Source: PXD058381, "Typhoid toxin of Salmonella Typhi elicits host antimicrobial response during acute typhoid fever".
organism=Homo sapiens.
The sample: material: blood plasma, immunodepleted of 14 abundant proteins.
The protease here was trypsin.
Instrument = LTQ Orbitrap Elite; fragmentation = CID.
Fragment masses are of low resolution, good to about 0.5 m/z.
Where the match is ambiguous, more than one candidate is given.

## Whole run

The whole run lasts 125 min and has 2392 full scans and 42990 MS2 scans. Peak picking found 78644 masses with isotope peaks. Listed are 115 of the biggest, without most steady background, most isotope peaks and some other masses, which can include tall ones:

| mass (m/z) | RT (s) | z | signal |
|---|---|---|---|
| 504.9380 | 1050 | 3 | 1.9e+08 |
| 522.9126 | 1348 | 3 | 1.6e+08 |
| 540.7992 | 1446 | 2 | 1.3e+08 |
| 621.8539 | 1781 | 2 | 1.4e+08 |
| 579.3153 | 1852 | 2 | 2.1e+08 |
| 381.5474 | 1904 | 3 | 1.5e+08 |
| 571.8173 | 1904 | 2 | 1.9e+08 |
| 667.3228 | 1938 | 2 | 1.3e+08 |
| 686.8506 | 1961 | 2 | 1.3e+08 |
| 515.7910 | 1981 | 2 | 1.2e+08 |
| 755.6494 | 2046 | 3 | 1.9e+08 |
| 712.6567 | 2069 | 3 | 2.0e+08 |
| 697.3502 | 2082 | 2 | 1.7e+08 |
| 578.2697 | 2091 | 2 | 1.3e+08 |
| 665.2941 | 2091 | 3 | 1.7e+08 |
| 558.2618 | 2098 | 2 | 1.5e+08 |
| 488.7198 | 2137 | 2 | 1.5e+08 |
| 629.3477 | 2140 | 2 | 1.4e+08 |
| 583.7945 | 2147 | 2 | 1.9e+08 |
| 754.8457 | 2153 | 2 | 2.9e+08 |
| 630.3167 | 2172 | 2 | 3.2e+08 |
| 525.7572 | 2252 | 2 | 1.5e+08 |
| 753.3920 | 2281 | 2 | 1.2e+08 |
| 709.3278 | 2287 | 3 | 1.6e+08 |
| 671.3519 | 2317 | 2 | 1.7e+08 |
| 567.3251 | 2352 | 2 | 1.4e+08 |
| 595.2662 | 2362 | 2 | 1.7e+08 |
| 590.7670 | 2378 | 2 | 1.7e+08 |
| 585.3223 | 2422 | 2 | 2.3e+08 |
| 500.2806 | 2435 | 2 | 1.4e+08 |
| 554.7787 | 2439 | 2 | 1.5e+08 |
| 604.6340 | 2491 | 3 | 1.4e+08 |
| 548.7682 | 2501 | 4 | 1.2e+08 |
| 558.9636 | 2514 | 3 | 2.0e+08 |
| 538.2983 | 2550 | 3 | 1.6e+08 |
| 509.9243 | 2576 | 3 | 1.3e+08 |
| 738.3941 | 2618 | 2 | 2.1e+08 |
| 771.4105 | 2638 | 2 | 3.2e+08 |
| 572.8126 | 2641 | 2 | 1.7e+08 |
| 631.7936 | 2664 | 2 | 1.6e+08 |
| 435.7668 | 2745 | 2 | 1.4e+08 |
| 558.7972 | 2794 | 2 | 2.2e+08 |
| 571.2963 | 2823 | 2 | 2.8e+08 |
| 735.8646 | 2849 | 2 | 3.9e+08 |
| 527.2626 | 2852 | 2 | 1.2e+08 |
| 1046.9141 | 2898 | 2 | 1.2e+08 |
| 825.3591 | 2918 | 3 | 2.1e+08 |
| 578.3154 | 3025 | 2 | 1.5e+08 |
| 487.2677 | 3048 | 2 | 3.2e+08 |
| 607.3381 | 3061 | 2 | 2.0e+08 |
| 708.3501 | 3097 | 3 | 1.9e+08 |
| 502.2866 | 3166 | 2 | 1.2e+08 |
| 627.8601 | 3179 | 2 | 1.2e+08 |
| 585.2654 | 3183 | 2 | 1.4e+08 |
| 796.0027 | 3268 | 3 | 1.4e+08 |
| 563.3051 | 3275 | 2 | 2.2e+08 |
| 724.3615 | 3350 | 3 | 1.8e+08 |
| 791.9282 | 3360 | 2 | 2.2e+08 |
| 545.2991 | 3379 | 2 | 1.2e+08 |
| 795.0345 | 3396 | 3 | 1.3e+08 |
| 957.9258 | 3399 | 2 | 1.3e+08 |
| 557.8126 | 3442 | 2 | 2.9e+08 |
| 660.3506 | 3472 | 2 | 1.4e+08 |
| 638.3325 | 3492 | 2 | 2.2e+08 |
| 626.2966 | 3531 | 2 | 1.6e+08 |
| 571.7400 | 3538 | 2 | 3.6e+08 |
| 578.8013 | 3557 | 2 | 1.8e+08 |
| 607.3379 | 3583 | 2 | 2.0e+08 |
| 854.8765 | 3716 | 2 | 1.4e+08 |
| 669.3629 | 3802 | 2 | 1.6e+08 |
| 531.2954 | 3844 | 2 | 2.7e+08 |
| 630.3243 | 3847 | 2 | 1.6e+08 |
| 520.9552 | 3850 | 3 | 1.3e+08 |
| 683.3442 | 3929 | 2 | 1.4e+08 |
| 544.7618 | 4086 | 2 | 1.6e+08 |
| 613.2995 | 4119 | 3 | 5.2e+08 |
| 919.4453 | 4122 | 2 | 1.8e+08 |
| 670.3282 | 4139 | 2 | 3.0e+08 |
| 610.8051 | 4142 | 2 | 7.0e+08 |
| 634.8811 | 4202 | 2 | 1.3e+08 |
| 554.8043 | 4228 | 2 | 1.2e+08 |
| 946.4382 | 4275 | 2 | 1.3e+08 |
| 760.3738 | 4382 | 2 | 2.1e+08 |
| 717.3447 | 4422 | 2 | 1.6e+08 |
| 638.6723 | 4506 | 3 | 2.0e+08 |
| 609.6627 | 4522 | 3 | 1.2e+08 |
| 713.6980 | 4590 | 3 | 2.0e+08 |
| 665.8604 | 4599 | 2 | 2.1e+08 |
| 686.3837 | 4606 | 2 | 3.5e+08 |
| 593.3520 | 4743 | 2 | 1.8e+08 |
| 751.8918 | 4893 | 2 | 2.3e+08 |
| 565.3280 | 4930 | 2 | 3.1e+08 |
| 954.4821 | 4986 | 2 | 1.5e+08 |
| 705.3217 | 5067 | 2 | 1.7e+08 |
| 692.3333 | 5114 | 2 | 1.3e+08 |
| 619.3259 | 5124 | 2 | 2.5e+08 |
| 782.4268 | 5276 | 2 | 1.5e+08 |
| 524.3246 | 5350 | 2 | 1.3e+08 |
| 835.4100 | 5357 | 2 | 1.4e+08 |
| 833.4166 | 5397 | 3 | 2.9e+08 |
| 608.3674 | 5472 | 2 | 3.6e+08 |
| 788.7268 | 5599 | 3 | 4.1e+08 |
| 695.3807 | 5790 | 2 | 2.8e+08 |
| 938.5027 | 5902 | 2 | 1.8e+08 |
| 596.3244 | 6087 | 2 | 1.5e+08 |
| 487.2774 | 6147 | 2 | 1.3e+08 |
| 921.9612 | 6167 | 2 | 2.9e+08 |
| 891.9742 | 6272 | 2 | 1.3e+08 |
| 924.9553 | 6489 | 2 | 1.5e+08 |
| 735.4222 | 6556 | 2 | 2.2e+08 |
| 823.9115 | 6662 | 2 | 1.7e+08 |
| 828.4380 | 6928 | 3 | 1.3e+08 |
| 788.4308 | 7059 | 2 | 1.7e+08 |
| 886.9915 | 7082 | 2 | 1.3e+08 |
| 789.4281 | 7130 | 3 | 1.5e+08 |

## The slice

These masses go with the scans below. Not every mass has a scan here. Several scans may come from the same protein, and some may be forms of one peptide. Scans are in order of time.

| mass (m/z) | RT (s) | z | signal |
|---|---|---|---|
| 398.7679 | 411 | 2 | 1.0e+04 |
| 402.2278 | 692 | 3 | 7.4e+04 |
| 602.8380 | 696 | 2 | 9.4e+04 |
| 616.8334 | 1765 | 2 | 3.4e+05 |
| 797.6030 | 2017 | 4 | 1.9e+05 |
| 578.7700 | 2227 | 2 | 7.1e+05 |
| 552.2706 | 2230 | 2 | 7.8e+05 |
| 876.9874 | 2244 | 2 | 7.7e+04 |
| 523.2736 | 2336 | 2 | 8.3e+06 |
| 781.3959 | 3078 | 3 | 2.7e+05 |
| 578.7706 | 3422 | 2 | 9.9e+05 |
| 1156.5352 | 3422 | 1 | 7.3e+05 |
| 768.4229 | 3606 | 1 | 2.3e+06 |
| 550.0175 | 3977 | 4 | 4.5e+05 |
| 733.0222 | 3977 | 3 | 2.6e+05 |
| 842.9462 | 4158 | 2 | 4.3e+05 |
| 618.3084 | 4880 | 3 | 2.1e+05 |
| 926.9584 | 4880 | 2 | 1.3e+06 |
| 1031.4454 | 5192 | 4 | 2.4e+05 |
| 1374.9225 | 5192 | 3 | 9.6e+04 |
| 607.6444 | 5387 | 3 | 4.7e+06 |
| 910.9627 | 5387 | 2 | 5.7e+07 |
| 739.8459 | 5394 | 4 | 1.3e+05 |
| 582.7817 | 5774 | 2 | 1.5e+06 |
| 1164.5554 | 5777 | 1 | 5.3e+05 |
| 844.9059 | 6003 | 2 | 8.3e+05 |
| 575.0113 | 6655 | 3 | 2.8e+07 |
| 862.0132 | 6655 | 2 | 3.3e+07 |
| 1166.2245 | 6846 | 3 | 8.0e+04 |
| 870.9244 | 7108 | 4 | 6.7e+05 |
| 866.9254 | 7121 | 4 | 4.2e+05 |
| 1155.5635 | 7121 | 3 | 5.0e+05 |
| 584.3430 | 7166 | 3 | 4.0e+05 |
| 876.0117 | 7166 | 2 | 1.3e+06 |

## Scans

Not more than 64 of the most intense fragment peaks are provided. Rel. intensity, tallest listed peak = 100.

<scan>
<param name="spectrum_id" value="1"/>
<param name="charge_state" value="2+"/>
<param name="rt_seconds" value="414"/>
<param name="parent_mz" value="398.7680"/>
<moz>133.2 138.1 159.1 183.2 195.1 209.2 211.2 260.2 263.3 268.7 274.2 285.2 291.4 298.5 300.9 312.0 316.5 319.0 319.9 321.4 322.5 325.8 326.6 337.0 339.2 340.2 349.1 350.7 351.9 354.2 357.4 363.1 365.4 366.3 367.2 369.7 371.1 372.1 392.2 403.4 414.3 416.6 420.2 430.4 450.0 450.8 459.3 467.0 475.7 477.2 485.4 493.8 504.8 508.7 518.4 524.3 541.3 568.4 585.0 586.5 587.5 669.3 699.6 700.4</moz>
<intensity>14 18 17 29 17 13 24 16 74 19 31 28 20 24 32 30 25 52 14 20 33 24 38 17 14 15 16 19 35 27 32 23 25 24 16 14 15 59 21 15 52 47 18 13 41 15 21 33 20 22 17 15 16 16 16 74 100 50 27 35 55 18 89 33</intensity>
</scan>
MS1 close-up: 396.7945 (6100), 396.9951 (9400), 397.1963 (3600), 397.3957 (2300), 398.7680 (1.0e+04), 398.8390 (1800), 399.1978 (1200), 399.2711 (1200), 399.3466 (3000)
Best match: PLTKPLK
Probability: 0.98
From: C-reactive protein (CRP, P02741)
Matched peaks:
a2	183.2
b2	211.2
y2	260.2
y3	357.4
y4	485.4
y5	586.5
y6	699.6

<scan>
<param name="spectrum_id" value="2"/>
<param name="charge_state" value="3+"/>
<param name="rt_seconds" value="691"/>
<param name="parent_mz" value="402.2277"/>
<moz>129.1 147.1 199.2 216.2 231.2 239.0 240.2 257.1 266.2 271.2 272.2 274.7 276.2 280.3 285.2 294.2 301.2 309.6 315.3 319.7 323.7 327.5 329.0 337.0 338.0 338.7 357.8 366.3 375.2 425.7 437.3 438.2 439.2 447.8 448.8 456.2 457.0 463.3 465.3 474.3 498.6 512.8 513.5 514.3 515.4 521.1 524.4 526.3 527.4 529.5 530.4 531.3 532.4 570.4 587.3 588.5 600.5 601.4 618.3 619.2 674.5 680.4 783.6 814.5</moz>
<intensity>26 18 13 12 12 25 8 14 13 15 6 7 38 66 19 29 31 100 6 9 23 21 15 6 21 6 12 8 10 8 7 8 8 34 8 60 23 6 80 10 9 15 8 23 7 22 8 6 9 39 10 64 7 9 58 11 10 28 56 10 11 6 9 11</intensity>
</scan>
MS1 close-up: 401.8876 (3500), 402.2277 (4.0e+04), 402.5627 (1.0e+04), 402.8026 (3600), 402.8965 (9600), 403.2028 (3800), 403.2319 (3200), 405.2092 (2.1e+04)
Best match: FKPTLSQQQK
Probability: 0.99
From: Inter-alpha-trypsin inhibitor heavy chain H4 (ITIH4, Q14624)
Matched peaks:
y1-18	129.1
y1	147.1
y4(2+)	266.2
b2	276.2
b5-18(2+)	285.2
b5(2+)	294.2
y5(2+)	309.6
b6(2+)	338.0
y6(2+)	366.3
y8(2+)	465.3
b4	474.3
y9(2+)	529.5
y4	531.3
y4 13C	532.4
b5	587.3
b5 13C	588.5
y5	618.3
y5 13C	619.2
b6	674.5

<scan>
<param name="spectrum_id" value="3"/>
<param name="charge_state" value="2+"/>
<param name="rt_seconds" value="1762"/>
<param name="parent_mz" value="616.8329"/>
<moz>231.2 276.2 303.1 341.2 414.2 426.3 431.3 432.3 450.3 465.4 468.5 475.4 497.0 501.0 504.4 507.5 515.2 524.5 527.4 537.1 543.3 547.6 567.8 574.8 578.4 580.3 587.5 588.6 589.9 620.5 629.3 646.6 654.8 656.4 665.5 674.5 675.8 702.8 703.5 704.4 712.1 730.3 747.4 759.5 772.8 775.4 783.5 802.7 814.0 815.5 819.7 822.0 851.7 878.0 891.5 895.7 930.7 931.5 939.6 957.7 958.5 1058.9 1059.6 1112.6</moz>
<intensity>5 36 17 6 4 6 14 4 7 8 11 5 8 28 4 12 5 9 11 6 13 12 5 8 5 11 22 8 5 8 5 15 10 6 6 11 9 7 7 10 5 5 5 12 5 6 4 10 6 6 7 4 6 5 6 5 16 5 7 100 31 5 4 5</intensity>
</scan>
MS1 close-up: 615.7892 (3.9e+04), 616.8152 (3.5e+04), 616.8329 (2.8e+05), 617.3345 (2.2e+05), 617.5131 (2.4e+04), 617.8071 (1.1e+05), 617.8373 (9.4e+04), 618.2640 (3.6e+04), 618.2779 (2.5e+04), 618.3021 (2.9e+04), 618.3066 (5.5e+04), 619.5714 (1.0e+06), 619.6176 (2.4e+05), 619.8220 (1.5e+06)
Best match: no reliable match

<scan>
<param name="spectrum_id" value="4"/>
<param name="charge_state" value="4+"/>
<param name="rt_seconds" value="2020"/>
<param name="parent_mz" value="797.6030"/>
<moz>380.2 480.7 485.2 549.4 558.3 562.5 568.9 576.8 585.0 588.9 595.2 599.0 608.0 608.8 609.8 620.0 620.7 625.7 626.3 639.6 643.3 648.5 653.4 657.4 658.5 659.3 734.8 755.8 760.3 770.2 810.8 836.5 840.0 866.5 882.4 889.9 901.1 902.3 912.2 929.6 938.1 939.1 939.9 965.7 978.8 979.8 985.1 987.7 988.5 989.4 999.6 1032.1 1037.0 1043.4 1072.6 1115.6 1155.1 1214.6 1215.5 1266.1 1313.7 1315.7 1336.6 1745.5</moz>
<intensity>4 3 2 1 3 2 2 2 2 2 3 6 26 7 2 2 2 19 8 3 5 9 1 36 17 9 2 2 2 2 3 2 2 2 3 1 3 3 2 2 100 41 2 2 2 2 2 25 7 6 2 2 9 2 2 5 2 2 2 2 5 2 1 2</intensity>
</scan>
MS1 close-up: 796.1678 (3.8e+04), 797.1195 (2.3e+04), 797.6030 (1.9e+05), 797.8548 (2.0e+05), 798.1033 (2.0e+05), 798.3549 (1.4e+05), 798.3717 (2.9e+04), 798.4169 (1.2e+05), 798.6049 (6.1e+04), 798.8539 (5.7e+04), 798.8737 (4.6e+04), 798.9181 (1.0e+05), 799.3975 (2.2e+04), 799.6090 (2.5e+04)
Best match: HPYTGPSC[+57.0215]SQVVPVC[+57.0215]RPNPC[+57.0215]QN[+0.9840]GATC[+57.0215]SR
Probability: 0.25
From: Factor VII-activating protease (HABP2, Q14520), if the peptide is right
Matched peaks:
b3-18	380.2
b10(2+)	558.3
b11(2+)	608.0
y16(3+)	625.7
b12-18(2+)	648.5
b12(2+)	657.4
b8-18	882.4
y16(2+)	938.1
y17(2+) or b9	987.7
y18(2+)	1037.0
b10	1115.6
b12	1313.7

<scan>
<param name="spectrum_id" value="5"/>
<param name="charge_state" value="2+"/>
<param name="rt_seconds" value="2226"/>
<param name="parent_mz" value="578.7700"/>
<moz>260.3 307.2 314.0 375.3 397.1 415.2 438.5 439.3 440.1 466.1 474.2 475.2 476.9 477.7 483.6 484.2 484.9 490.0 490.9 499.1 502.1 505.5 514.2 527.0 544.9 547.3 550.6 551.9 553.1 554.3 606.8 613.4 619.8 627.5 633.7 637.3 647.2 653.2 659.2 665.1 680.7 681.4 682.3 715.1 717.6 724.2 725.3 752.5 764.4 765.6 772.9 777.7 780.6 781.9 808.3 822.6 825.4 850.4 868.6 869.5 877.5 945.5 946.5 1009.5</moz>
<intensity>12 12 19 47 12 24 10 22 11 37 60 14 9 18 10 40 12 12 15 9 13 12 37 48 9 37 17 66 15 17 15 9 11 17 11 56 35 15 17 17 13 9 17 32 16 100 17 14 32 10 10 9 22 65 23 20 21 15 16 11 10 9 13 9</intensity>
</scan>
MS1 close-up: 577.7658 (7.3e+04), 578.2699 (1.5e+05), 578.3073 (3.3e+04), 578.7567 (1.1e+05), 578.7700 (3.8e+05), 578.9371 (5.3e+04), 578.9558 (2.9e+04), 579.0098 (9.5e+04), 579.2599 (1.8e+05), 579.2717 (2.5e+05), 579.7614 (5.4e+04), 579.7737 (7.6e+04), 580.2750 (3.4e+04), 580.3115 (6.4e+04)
Best match: ESDTSYVS[+27.9949]LK
Probability: 0.90
From: C-reactive protein (CRP, P02741)
Matched peaks:
y2	260.3
b3-18	314.0
y3	375.3
b4-18	415.2
y4	474.2
y4 13C	475.2
b5-18	502.1
y9(2+)	514.2
y5	637.3
b6-18	665.1
y6	724.2
y6 13C	725.3
y7	825.4

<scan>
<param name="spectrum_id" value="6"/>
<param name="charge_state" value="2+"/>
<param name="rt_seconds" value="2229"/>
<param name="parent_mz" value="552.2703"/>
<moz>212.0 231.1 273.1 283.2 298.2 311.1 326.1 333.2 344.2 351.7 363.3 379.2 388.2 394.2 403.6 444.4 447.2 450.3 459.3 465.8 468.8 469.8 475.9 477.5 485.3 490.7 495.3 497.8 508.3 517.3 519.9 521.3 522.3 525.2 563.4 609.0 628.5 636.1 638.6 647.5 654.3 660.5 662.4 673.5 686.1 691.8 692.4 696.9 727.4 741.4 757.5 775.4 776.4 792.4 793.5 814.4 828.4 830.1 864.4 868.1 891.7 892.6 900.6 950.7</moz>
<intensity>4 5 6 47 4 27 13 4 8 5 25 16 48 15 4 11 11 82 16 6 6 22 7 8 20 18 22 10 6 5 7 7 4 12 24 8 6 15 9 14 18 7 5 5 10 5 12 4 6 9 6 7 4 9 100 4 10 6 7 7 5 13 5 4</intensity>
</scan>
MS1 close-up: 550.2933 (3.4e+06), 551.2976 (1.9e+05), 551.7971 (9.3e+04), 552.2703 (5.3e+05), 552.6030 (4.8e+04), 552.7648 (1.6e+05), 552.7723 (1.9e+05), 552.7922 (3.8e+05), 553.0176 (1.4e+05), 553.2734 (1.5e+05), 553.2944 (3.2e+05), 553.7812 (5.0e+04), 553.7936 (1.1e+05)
Best match: FYTELSSTR
Probability: 0.99
From: C-reactive protein (CRP, P02741)
Matched peaks:
a2	283.2
b2	311.1
y3	363.3
y7-18(2+)	388.2
b3-18	394.2
y4	450.3
y5	563.4
b5	654.3
y6	692.4
b6	741.4
y7-18	775.4
y7	793.5
b7	828.4

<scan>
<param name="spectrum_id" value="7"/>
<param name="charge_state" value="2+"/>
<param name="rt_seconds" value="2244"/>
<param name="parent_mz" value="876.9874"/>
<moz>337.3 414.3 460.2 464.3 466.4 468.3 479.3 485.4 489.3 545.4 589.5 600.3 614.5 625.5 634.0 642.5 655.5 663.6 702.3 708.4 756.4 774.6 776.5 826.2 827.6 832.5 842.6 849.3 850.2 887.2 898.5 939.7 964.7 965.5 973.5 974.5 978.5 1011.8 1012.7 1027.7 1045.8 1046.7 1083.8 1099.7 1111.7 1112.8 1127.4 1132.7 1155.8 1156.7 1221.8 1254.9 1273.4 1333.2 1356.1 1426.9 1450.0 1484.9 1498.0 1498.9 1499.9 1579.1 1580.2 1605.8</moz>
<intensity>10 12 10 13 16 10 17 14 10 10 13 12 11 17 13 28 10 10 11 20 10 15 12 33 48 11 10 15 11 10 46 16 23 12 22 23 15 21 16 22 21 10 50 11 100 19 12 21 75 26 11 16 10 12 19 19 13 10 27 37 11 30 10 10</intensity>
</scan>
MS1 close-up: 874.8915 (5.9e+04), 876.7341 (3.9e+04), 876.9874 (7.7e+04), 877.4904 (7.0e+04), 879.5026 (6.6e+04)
Best match: VRAATVGSLAGQPLQER
Probability: 0.99
From: Apolipoprotein E (APOE, P02649)
Matched peaks:
y4	545.4
y5-17	625.5
y5	642.5
b7	655.5
y7	827.6
y8	898.5
a12	1083.8
b12	1111.7
b12 13C	1112.8
y11	1155.8
y11 13C	1156.7
y12	1254.9
y14	1426.9
b15	1450.0
y15	1498.0
b16	1579.1
b16 13C	1580.2

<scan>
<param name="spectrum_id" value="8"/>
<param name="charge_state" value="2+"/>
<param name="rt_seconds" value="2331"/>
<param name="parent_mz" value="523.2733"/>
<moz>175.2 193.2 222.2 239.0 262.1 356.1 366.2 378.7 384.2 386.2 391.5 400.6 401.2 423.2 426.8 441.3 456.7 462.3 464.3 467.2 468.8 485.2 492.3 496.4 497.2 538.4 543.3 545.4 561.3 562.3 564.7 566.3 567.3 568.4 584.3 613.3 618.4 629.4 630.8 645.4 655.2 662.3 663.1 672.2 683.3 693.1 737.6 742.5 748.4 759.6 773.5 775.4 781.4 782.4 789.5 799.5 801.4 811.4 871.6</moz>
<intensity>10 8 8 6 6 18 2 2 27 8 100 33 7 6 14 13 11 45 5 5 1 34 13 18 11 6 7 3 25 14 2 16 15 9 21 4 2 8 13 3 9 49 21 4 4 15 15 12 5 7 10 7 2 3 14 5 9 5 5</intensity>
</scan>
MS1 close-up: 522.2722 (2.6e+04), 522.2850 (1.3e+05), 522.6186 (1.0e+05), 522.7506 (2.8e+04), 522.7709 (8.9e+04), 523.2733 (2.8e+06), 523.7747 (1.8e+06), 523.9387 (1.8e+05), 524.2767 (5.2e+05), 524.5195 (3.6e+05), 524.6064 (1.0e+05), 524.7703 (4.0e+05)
Best match: [+27.9949]-FAHTVVTSR
Probability: 0.90
From: Inter-alpha-trypsin inhibitor heavy chain H4 (ITIH4, Q14624)
Matched peaks:
y1	175.2
y2	262.1
a3	356.1
b3-18	366.2
b3	384.2
y7-18(2+)	391.5
y7(2+)	400.6
y4	462.3
b4-18	467.2
b4	485.2
y5-18	543.3
y5	561.3
b5-18	566.3
b5	584.3
y6-17	645.4
y6	662.3
b6	683.3
y7-18	781.4
y7-17	782.4
y7	799.5
b8	871.6

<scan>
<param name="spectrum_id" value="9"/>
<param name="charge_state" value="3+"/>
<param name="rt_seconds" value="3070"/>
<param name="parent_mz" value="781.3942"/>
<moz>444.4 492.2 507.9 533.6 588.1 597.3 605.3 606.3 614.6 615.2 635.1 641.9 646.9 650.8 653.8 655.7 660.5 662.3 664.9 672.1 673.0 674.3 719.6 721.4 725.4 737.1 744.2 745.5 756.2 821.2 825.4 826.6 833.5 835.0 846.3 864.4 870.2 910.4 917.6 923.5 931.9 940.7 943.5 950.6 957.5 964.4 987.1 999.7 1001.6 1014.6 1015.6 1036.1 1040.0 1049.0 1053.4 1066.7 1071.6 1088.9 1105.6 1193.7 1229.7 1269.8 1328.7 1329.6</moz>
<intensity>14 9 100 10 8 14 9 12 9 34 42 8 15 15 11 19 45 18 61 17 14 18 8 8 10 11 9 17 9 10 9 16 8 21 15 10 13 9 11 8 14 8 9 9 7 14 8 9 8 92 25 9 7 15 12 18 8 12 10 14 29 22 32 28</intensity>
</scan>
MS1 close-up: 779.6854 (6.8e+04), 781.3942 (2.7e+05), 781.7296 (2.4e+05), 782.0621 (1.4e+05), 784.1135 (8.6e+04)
Best match: [+27.9949]-VTTVASHTSDSDVPSGVTEVVVK
Probability: 0.50
Other contenders: VTT[+27.9949]VASHTSDSDVPSGVTEVVVK - 0.20; VTTVAS[+27.9949]HTSDSDVPSGVTEVVVK - 0.05
From: Clusterin (CLU, P10909), if the peptide is right
Matched peaks under the best match:
y4	444.4
y10(2+)	507.9
b13(2+)	664.9
y6	674.3
b8	825.4
b17(2+)	835.0
y9	917.6
y19(2+)	957.5
b20(2+)	999.7
y10	1014.6
y10 13C	1015.6
b21-18(2+)	1040.0
b12	1229.7
b13	1328.7
b13 13C	1329.6

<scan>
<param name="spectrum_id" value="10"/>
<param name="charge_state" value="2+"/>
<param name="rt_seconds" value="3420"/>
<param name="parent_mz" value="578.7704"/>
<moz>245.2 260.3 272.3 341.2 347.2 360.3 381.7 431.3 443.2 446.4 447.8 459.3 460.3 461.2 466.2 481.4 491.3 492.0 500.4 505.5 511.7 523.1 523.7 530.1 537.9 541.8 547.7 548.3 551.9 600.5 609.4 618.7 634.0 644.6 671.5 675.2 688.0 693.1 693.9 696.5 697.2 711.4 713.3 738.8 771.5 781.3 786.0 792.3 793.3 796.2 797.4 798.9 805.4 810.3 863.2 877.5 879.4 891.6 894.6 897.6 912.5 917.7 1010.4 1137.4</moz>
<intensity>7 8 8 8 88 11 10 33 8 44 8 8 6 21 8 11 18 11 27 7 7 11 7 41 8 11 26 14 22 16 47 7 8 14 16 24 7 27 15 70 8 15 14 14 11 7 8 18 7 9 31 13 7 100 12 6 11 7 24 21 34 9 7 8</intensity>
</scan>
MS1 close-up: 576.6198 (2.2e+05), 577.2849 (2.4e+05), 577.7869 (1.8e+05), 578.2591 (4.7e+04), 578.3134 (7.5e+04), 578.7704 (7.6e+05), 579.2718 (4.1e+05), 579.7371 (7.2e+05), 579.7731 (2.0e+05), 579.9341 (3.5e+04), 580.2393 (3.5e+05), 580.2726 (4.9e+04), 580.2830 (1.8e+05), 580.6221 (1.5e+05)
Best match: [+27.9949]-ESDTSYVSLK
Probability: 0.90
From: C-reactive protein (CRP, P02741)
Matched peaks:
b2	245.2
y2	260.3
y3	347.2
b3	360.3
b4-18	443.2
y4	446.4
b4	461.2
y9(2+)	500.4
b5-18	530.1
b5	548.3
y5	609.4
y6	696.5
b6	711.4
b7-18	792.3
b7-18 13C	793.3
y7	797.4
b7	810.3
b8-18	879.4
y8-18	894.6
b8	897.6
y8	912.5
b9	1010.4

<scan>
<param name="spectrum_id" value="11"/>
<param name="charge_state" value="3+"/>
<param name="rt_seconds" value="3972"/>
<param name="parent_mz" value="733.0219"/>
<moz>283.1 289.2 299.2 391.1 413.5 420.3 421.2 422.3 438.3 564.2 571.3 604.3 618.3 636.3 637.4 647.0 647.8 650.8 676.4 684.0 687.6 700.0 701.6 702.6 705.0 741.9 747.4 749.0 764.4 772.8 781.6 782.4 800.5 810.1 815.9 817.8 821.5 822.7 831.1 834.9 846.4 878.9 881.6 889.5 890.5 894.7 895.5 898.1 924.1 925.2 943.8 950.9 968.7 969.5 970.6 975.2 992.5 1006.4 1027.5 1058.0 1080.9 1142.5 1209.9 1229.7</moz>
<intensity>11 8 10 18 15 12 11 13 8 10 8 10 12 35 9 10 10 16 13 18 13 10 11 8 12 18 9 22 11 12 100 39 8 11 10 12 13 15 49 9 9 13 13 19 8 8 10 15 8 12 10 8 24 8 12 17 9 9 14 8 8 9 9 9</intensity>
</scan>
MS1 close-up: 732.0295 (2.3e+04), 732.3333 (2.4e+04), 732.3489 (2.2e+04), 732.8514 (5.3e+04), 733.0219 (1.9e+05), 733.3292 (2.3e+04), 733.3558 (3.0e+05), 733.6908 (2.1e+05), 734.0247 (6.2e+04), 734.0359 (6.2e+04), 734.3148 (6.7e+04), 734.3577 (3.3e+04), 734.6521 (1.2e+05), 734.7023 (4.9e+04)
Best match: FTC[+57.0215]KVPGLYYFTYHASSR
Probability: 0.99
From: Complement C1q subcomponent subunit B (C1QB, P02746)
Matched peaks:
b3-18	391.1
y4	420.3
b5	636.3
b5 13C	637.4
y10(2+)	647.8
y13(2+)	781.6
y7	821.5
y14(2+)	831.1
b14(2+)	889.5
b15(2+)	925.2
y8 or b16(2+)	968.7
y16(2+)	975.2
b10	1229.7

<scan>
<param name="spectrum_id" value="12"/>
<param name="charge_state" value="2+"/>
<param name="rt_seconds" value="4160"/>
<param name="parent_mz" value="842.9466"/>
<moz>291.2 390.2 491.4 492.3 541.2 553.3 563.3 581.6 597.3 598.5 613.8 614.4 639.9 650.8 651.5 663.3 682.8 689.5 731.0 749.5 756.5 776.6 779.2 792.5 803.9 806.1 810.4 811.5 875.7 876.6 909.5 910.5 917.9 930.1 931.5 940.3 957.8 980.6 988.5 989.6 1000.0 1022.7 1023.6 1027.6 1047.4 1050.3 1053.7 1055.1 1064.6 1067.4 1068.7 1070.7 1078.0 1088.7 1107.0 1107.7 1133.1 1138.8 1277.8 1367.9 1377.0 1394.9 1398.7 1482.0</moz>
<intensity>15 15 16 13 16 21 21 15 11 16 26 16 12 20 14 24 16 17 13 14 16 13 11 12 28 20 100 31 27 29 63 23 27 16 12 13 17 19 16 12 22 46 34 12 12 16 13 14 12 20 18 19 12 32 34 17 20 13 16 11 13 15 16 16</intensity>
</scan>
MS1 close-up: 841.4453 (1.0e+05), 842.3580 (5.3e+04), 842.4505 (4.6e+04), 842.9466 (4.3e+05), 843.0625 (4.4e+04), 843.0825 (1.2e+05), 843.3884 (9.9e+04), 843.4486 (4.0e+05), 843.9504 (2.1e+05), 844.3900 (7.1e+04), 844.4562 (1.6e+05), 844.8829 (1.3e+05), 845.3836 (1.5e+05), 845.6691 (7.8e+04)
Best match: [+27.9949]-LQDRGPDVLTATVSGK
Probability: 0.85
From: Inter-alpha-trypsin inhibitor heavy chain H4 (ITIH4, Q14624)
Matched peaks:
y3	291.2
y4	390.2
y5	491.4
b4	541.2
b5	598.5
y7	663.3
y8	776.6
b7-18	792.5
b7	810.4
b7 13C	811.5
y9	875.7
b8	909.5
b8 13C	910.5
b9	1022.7
b9 13C	1023.6
y11-17	1070.7
b12-18	1277.8
b13	1394.9
b14	1482.0

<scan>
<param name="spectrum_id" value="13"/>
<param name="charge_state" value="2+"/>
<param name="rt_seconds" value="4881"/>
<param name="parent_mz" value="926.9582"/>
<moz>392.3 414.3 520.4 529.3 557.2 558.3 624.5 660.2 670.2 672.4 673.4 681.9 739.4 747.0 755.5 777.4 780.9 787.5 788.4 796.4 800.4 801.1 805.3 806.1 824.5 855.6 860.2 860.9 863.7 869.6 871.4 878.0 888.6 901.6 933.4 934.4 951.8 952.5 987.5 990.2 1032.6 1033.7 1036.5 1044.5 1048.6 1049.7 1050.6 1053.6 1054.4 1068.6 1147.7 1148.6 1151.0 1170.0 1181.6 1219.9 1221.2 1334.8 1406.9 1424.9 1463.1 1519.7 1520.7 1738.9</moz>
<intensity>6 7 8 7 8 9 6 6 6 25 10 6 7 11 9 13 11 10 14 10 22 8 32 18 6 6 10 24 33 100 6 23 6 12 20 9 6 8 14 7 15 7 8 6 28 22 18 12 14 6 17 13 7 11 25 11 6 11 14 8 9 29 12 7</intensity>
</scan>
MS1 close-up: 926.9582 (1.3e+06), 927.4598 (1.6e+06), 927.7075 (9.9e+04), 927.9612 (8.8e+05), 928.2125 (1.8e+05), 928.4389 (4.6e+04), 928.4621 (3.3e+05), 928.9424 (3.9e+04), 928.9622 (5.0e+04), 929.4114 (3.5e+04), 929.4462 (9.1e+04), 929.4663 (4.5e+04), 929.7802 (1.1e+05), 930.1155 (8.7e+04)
Best match: YEVQGEVFTKPQLW[+31.9898]P
Probability: 0.90
From: C-reactive protein (CRP, P02741)
Matched peaks:
b3	392.3
b4	520.4
y4-17	558.3
y5	672.4
y5 13C	673.4
a7	777.4
y13(2+)	780.9
b7-18	787.5
b7-17	788.4
y6	800.4
b7	805.3
b7 13C	806.1
b14(2+)	869.6
y7	901.6
b8	952.5
b9-17	1036.5
y8	1048.6
y8 13C	1049.7
b9	1053.6
y9	1147.7
y9 13C	1148.6
b10	1181.6
b13	1519.7
b13 13C	1520.7

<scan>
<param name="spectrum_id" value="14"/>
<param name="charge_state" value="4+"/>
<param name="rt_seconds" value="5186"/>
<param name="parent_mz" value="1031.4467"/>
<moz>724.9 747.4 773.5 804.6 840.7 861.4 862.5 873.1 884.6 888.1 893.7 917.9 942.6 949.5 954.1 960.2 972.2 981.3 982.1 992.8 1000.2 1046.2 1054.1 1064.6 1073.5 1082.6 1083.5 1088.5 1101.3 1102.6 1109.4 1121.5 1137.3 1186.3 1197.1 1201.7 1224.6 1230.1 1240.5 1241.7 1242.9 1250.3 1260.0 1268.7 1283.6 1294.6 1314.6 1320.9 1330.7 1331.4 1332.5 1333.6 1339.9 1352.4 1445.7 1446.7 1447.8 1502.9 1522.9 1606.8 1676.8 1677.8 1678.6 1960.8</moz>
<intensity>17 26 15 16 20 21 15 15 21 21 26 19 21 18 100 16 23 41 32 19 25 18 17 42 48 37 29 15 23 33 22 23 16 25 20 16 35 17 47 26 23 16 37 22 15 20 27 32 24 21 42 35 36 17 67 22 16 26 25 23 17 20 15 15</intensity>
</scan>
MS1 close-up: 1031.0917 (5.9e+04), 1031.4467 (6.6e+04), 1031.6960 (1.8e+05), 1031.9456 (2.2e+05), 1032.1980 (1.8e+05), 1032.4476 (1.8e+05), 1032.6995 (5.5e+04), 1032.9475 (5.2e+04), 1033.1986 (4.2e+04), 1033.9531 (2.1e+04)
Best match: [-17.0265]-QLYDHMIDDSMIC[+57.0215]AGNLQKPGQDTC[+57.0215]QGDSGGPLTC[+57.0215]EK
Probability: 0.90
From: Factor VII-activating protease (HABP2, Q14520)
Matched peaks:
y6	747.4
y7	804.6
y8	861.4
y8 13C	862.5
b7	884.6
y25(3+)	893.7
y18(2+)	954.1
b17(2+)	981.3
b29(3+)	1088.5
b19(2+)	1109.4
b21(2+)	1186.3
b10 or y33-18(3+)	1201.7
b34(3+)	1230.1
b22(2+)	1250.3
y24(2+)	1260.0
b11-18	1314.6
b11	1332.5
b11 13C	1333.6
y25(2+)	1339.9
b12	1445.7
b12 13C	1446.7
b14 or y31(2+)	1676.8
b17	1960.8

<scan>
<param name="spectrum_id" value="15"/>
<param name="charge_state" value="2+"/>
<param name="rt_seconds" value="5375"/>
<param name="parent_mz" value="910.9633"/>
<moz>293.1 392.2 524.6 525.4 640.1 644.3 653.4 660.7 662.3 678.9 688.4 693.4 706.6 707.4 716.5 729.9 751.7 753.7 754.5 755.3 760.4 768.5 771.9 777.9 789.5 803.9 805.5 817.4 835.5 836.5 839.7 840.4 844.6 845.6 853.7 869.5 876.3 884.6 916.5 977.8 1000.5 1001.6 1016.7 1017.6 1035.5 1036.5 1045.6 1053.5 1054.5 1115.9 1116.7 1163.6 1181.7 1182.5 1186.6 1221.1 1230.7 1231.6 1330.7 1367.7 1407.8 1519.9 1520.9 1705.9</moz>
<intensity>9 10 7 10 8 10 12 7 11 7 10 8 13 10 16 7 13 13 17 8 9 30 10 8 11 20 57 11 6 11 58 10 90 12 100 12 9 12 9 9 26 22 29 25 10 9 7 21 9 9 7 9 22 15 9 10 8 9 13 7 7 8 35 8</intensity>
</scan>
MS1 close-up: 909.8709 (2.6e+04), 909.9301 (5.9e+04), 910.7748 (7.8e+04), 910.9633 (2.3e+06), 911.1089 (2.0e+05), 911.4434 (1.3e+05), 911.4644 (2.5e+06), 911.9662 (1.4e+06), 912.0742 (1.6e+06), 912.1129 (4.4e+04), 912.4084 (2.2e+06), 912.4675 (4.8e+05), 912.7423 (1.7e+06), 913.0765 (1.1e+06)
Compared with scan 13, the neutral mass is about 31.99 Da lighter. The peaks in common include that scan's b3, b7, b9, b10 and b13. Shifted by that mass, divided by the ion's charge: scan 13's b14(2+) to 853.7, y6 to 768.5, y7 to 869.5, y8 to 1016.7, y9 to 1115.9.
Best match: YEVQGEVFTKPQLWP
Probability: 0.99
From: C-reactive protein (CRP, P02741)
Matched peaks:
b2	293.1
b3	392.2
y4-18	525.4
b11(2+)	640.1
b6-18	688.4
y6	768.5
b7	805.5
b14-18(2+)	844.6
b14(2+)	853.7
y7	869.5
y8	1016.7
b9	1053.5
b9 13C	1054.5
y9	1115.9
y9 13C	1116.7
b10-18	1163.6
b10	1181.7
b10 13C	1182.5
b13	1519.9
b14	1705.9

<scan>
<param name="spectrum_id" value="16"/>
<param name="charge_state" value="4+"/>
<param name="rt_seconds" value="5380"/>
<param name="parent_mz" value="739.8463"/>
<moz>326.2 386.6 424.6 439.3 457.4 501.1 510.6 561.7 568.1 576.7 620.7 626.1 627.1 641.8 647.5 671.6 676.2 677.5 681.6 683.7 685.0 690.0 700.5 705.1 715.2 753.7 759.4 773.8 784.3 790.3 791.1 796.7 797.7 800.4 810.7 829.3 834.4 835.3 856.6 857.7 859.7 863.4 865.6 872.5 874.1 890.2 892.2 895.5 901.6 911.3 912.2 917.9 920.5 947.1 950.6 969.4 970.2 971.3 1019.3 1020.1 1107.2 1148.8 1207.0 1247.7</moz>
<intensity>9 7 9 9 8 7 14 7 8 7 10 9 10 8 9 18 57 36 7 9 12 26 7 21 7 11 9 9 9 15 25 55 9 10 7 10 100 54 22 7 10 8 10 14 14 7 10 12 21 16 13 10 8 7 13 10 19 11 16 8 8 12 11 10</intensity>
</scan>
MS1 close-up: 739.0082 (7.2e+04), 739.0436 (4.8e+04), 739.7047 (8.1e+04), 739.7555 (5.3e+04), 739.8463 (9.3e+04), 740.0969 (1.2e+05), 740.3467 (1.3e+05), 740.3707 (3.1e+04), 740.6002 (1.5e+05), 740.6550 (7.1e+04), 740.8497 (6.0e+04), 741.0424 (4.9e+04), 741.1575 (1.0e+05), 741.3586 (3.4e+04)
Best match: [+27.9949]-IDSLLENDRQQTHMLDVMQDHFSR
Probability: 0.25
Other contenders: IDS[+27.9949]LLENDRQQTHMLDVMQDHFSR - 0.10
From: Clusterin (CLU, P10909), if the peptide is right
Matched peaks under the best match:
b4-18	439.3
b4	457.4
y11(2+)	690.0
b13(2+)	790.3
y19(3+)	796.7
y20(3+)	834.4
y7	920.5
b16(2+)	969.4
y8 or b17(2+)	1019.3
b19(2+)	1148.8
y10	1247.7

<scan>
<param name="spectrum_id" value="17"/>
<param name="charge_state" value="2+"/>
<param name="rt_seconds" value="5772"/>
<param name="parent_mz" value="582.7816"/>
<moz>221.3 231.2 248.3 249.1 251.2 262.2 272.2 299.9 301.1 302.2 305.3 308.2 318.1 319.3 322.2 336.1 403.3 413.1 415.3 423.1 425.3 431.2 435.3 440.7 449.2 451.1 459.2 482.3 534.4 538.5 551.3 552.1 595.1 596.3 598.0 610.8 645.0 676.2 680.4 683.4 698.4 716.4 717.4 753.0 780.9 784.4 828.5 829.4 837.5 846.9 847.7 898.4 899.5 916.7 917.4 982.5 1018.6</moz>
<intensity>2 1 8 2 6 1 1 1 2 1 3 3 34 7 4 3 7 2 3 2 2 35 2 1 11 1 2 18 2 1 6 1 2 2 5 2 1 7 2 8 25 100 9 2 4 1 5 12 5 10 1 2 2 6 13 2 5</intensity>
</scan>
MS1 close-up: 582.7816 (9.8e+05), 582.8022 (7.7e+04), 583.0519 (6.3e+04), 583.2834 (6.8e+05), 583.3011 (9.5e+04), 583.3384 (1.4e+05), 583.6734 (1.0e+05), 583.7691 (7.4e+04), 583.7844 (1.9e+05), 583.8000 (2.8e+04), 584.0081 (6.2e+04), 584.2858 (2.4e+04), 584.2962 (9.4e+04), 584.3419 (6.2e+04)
Best match: [+27.9949]-GYSIFSYATK
Probability: 0.85
From: C-reactive protein (CRP, P02741)
Matched peaks:
y2	248.3
a3	308.2
b3-18	318.1
b3	336.1
y7(2+)	415.3
b4-18	431.2
b4	449.2
y4	482.3
y5-18	551.3
y5-18 13C	552.1
b6	683.4
y6-18	698.4
y6	716.4
y6 13C	717.4
b7-18	828.5
y7	829.4
y8	916.7
b8	917.4
b9	1018.6

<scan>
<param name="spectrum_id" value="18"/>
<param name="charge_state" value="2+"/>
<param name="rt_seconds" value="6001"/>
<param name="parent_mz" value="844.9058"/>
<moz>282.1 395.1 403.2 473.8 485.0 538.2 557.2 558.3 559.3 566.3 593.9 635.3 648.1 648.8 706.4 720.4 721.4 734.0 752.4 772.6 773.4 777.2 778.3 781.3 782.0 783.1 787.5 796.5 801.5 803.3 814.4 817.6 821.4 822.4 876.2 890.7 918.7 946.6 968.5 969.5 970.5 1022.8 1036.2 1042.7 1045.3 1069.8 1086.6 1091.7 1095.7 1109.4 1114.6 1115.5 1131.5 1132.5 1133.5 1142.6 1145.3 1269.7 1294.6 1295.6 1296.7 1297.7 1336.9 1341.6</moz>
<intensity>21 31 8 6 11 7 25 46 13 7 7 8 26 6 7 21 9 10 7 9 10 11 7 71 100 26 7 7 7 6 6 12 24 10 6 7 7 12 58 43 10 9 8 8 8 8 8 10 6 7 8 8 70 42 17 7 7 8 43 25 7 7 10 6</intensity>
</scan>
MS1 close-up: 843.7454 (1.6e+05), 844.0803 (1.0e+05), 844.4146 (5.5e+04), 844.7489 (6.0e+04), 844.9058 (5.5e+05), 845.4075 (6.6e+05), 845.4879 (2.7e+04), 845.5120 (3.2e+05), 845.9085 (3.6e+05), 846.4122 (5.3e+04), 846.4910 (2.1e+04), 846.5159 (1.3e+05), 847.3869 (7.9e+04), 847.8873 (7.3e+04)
Relative to scan 11, the neutral mass is about 508.25 Da lighter. Shared peaks include that scan's y7, y10(2+) and y13(2+). Moved by the same mass, divided by the ion's charge: scan 11's b14(2+) to 635.3 (b10(2+) here).
Best match: [+27.9949]-VPGLYYFTYHASSR
Probability: 0.90
From: Complement C1q subcomponent subunit B (C1QB, P02746)
Matched peaks:
b3	282.1
b4	395.1
y4-17	403.2
y8(2+)	485.0
y5	557.2
b5	558.3
b5 13C	559.3
y9(2+)	566.3
b10(2+)	635.3
y10(2+)	648.1
y6	720.4
y13-18(2+)	772.6
y13(2+)	781.3
y7-18	803.3
y7	821.4
y7 13C	822.4
y8	968.5
b9-18 or y9-17	1114.6
y9	1131.5
b10	1269.7
y10	1294.6
y10 13C	1295.6

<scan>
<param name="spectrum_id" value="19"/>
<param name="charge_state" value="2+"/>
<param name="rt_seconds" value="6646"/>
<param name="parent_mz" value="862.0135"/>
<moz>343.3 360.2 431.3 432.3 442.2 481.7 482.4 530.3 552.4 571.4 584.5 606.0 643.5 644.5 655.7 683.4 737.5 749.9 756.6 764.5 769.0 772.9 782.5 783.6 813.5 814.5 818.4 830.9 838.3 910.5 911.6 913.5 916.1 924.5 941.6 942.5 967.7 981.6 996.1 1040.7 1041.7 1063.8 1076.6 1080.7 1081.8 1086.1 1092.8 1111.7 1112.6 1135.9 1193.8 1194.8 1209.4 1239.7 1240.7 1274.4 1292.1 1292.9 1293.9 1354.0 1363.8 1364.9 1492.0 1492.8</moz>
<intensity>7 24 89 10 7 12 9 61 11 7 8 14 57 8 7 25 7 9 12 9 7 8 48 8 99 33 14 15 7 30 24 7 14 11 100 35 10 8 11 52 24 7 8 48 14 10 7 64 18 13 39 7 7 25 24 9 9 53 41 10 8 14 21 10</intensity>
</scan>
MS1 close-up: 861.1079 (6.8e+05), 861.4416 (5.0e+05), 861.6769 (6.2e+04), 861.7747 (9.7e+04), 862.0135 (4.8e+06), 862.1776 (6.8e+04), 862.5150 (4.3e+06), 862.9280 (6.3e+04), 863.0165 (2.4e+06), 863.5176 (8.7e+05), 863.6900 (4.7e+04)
Best match: VLSALQAVQGLLVAQGR
Probability: 0.99
From: Angiotensinogen (AGT, P01019)
Matched peaks:
y3	360.2
y4	431.3
y4 13C	432.3
y5	530.3
a6	584.5
y6	643.5
y6 13C	644.5
b7	683.4
y7	756.6
b8-18	764.5
b8	782.5
b8 13C	783.6
y8	813.5
y8 13C	814.5
b9	910.5
y9-17	924.5
y9	941.6
y9 13C	942.5
b10	967.7
y10	1040.7
y10 13C	1041.7
b11-17	1063.8
b11	1080.7
b11 13C	1081.8
y11	1111.7
y11 13C	1112.6
b12	1193.8
b12 13C	1194.8
y12	1239.7
y12 13C	1240.7
b13	1292.9
b13 13C	1293.9
b14	1363.8
b15	1492.0
b15 13C	1492.8

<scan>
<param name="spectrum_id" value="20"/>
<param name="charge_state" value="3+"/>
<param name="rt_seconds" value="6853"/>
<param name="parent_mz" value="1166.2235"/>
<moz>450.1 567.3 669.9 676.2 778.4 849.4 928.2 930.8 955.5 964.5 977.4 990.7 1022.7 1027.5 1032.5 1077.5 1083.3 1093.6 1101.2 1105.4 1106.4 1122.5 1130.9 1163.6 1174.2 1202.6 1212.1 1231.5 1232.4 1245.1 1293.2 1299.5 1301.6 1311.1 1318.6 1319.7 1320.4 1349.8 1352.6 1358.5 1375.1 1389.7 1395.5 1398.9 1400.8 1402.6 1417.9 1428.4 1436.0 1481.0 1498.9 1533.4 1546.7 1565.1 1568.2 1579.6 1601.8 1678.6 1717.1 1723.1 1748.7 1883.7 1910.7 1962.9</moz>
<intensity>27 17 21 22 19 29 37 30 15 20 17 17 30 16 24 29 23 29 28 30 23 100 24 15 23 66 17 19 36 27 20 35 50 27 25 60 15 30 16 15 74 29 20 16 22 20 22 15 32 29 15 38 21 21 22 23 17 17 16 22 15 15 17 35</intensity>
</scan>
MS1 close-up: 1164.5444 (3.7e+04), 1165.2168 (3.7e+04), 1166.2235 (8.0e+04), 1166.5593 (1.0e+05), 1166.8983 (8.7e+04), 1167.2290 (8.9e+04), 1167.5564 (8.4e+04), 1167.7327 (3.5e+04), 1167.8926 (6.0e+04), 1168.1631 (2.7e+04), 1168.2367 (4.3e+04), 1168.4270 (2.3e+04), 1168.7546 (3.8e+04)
Best match: SFAAGIQALGGTNINDAMLM[+31.9898]AVQLLDSSNQEER
Probability: 0.20
Other contenders: SFAAGIQALGGTNINDAM[+31.9898]LMAVQLLDSSNQEER - 0.15
From: Inter-alpha-trypsin inhibitor heavy chain H4 (ITIH4, Q14624), if the peptide is right
Matched peaks under the best match:
y7	849.4
b11-18	955.5
y8	964.5
y9	1077.5
y21(2+)	1212.1
b14	1301.6
y11	1318.6
y24(2+)	1319.7
y26-18(2+) or b28-18(2+)	1402.6
y12	1417.9
b17	1601.8

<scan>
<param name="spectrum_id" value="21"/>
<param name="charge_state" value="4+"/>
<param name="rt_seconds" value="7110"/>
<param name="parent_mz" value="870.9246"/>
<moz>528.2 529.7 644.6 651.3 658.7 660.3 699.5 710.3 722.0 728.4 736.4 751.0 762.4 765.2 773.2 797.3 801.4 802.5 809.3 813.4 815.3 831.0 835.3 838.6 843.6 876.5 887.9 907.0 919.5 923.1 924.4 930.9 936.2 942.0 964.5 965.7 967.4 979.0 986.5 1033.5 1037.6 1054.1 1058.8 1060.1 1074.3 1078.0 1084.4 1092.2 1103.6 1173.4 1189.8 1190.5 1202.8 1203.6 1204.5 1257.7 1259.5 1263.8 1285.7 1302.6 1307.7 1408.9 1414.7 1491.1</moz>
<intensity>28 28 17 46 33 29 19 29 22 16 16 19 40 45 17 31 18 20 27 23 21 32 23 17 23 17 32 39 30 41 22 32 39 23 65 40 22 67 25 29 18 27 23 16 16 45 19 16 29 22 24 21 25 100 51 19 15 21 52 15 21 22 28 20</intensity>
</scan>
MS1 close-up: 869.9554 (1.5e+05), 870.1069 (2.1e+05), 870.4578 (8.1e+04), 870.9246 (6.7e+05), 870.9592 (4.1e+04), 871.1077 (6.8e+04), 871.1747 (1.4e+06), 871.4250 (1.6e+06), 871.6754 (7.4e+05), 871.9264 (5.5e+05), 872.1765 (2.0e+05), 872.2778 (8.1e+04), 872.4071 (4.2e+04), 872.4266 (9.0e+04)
Best match: SFAAGIQALGGTNINDAMLM[+15.9949]AVQLLDSSNQEER
Probability: 0.45
Other contenders: SFAAGIQALGGTNINDAM[+15.9949]LMAVQLLDSSNQEER - 0.15
From: Inter-alpha-trypsin inhibitor heavy chain H4 (ITIH4, Q14624), if the peptide is right
Matched peaks under the best match:
b8-18	728.4
y6	762.4
b17(2+)	801.4
y8	964.5
y8 13C	965.7
y18(2+)	1033.5
y10	1190.5
b24(2+)	1202.8
b25(2+)	1259.5

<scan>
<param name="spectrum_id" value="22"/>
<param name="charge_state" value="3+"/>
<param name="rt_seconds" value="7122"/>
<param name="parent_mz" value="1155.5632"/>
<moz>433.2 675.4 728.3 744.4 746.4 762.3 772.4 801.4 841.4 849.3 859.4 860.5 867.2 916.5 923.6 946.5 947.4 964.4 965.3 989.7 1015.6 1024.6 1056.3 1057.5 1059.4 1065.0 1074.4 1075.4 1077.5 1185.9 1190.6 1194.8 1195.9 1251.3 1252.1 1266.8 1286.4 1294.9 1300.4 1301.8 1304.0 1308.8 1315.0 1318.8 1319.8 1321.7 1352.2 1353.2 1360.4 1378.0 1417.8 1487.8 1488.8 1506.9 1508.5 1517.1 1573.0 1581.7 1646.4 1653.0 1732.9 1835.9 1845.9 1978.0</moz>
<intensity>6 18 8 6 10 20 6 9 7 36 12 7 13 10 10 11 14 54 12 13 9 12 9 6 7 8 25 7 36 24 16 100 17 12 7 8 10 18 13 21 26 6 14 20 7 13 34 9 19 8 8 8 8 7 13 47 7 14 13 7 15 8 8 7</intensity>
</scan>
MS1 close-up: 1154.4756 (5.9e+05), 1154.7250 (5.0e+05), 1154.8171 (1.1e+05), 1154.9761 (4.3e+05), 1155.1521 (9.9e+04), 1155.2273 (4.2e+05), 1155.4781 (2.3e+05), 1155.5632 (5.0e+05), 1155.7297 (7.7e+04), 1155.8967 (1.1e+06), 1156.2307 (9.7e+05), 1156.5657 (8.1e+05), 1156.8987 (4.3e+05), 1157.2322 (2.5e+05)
Best match: SFAAGIQALGGTNINDAMLMAVQLLDSSNQEER
Probability: 0.99
From: Inter-alpha-trypsin inhibitor heavy chain H4 (ITIH4, Q14624)
Matched peaks:
y3	433.2
y5 or b7	675.4
y6-18	744.4
b8	746.4
y6	762.3
b17(2+)	801.4
b9-18	841.4
y7	849.3
b9	859.4
b9 13C	860.5
b18(2+) or y15(2+)	867.2
b10	916.5
b19(2+) or y16-18(2+)	923.6
y8-17	947.4
y8	964.4
y8 13C	965.3
b21-18(2+)	1015.6
b21(2+)	1024.6
y9-18	1059.4
b22-18(2+)	1065.0
b12 or b22(2+)	1074.4
y9	1077.5
b24-18(2+)	1185.9
y10	1190.6
b24(2+)	1194.8
b25(2+)	1251.3
y24-18(2+)	1294.9
b14	1301.8
y24(2+)	1304.0
b26(2+)	1308.8
y11	1318.8
y11 13C	1319.8
b27(2+)	1352.2
y25(2+)	1360.4
y12	1417.8
y13	1488.8
b30(2+)	1517.1
b31(2+)	1581.7
y15 or b18	1732.9
b19	1845.9

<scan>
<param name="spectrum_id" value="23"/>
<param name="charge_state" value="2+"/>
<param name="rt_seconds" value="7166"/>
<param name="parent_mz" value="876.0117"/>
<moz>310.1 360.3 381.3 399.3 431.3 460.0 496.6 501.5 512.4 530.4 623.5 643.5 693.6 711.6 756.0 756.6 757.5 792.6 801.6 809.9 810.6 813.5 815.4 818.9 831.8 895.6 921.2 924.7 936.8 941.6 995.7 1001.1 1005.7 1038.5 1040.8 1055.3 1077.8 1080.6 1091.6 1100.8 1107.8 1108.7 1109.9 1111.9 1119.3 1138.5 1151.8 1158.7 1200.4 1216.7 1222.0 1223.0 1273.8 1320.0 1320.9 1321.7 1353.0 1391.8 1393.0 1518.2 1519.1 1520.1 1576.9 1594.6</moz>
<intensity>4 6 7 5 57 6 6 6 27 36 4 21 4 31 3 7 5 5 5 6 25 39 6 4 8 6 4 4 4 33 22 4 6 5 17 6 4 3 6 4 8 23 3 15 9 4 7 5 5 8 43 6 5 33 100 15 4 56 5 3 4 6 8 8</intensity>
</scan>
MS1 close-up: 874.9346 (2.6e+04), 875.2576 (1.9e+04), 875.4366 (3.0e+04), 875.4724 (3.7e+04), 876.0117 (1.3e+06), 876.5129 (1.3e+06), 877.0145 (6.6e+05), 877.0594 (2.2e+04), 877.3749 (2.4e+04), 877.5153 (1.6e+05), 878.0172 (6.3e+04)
Against scan 19, the neutral mass is about 28.00 Da heavier. The peaks in common include that scan's y4, y5, y6, y7, y8, y9, y10 and y11. Moved by the same mass: that scan's b7 to 711.6, b8 to 810.6, b10 to 995.7, b11 to 1108.7, b12 to 1222.0.
Best match: [+27.9949]-VLSALQAVQGLLVAQGR
Probability: 0.90
From: Angiotensinogen (AGT, P01019)
Matched peaks:
y3	360.3
b4-18	381.3
b4	399.3
y4	431.3
b5	512.4
y5	530.4
b6-17	623.5
y6	643.5
b7-18	693.6
b7	711.6
y7	756.6
b8-18	792.6
b8	810.6
y8	813.5
y9-17	924.7
y9	941.6
b10	995.7
y10	1040.8
b11-17	1091.6
b11	1108.7
b11 13C	1109.9
y11	1111.9
b12	1222.0
b12 13C	1223.0
b13	1320.9
b13 13C	1321.7
y13	1353.0
b14	1391.8
b14 13C	1393.0
b15	1520.1
b16	1576.9

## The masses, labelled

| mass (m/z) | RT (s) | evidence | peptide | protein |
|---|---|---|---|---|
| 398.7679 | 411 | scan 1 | PLTKPLK | CRP |
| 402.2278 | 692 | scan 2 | FKPTLSQQQK | ITIH4 |
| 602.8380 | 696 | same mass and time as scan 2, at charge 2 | FKPTLSQQQK | ITIH4 |
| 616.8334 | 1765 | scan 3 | not assigned | - |
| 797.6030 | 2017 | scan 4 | HPYTGPSC[+57.0215]SQVVPVC[+57.0215]RPNPC[+57.0215]QN[+0.9840]GATC[+57.0215]SR (only a guess) | HABP2, if the peptide is right |
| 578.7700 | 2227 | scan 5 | ESDTSYVS[+27.9949]LK | CRP |
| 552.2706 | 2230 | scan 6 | FYTELSSTR | CRP |
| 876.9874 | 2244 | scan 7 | VRAATVGSLAGQPLQER | APOE |
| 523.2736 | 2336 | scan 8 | [+27.9949]-FAHTVVTSR | ITIH4 |
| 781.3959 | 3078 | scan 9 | [+27.9949]-VTTVASHTSDSDVPSGVTEVVVK (only a guess) | CLU, if the peptide is right |
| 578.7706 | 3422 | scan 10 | [+27.9949]-ESDTSYVSLK | CRP |
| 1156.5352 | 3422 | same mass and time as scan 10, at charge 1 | [+27.9949]-ESDTSYVSLK | CRP |
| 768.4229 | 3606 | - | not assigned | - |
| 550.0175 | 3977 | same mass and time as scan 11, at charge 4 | FTC[+57.0215]KVPGLYYFTYHASSR | C1QB |
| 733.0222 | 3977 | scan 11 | FTC[+57.0215]KVPGLYYFTYHASSR | C1QB |
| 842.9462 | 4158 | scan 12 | [+27.9949]-LQDRGPDVLTATVSGK | ITIH4 |
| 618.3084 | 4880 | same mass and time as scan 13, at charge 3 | YEVQGEVFTKPQLW[+31.9898]P | CRP |
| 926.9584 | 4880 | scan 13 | YEVQGEVFTKPQLW[+31.9898]P | CRP |
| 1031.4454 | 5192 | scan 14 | [-17.0265]-QLYDHMIDDSMIC[+57.0215]AGNLQKPGQDTC[+57.0215]QGDSGGPLTC[+57.0215]EK | HABP2 |
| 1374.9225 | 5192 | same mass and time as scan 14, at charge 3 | [-17.0265]-QLYDHMIDDSMIC[+57.0215]AGNLQKPGQDTC[+57.0215]QGDSGGPLTC[+57.0215]EK | HABP2 |
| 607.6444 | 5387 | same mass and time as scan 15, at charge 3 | YEVQGEVFTKPQLWP | CRP |
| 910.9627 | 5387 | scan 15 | YEVQGEVFTKPQLWP | CRP |
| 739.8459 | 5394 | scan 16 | [+27.9949]-IDSLLENDRQQTHMLDVMQDHFSR (only a guess) | CLU, if the peptide is right |
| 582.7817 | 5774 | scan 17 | [+27.9949]-GYSIFSYATK | CRP |
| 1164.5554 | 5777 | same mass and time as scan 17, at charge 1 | [+27.9949]-GYSIFSYATK | CRP |
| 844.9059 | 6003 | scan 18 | [+27.9949]-VPGLYYFTYHASSR | C1QB |
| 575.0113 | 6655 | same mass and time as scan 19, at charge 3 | VLSALQAVQGLLVAQGR | AGT |
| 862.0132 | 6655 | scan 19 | VLSALQAVQGLLVAQGR | AGT |
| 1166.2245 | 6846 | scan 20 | SFAAGIQALGGTNINDAMLM[+31.9898]AVQLLDSSNQEER (only a guess) | ITIH4, if the peptide is right |
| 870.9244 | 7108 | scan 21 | SFAAGIQALGGTNINDAMLM[+15.9949]AVQLLDSSNQEER (only a guess) | ITIH4, if the peptide is right |
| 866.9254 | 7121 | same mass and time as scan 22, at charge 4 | SFAAGIQALGGTNINDAMLMAVQLLDSSNQEER | ITIH4 |
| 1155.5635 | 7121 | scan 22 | SFAAGIQALGGTNINDAMLMAVQLLDSSNQEER | ITIH4 |
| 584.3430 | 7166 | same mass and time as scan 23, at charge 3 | [+27.9949]-VLSALQAVQGLLVAQGR | AGT |
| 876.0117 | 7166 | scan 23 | [+27.9949]-VLSALQAVQGLLVAQGR | AGT |

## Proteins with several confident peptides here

- Scans 1, 5, 6, 10, 13, 15 and 17: 5 peptides of C-reactive protein (CRP, P02741). These scans cover residues 32-41, 43-49, 57-75 and 210-224 of its 224 residues.
- Scans 2, 8, 12 and 22: 4 peptides of Inter-alpha-trypsin inhibitor heavy chain H4 (ITIH4, Q14624). These scans cover residues 48-56, 215-224, 339-371 and 497-512 of its 930 residues. Scans 20 and 21 may belong here too.
- Scans 11 and 18: 2 peptides of Complement C1q subcomponent subunit B (C1QB, P02746). These scans cover residues 160-177 of its 253 residues.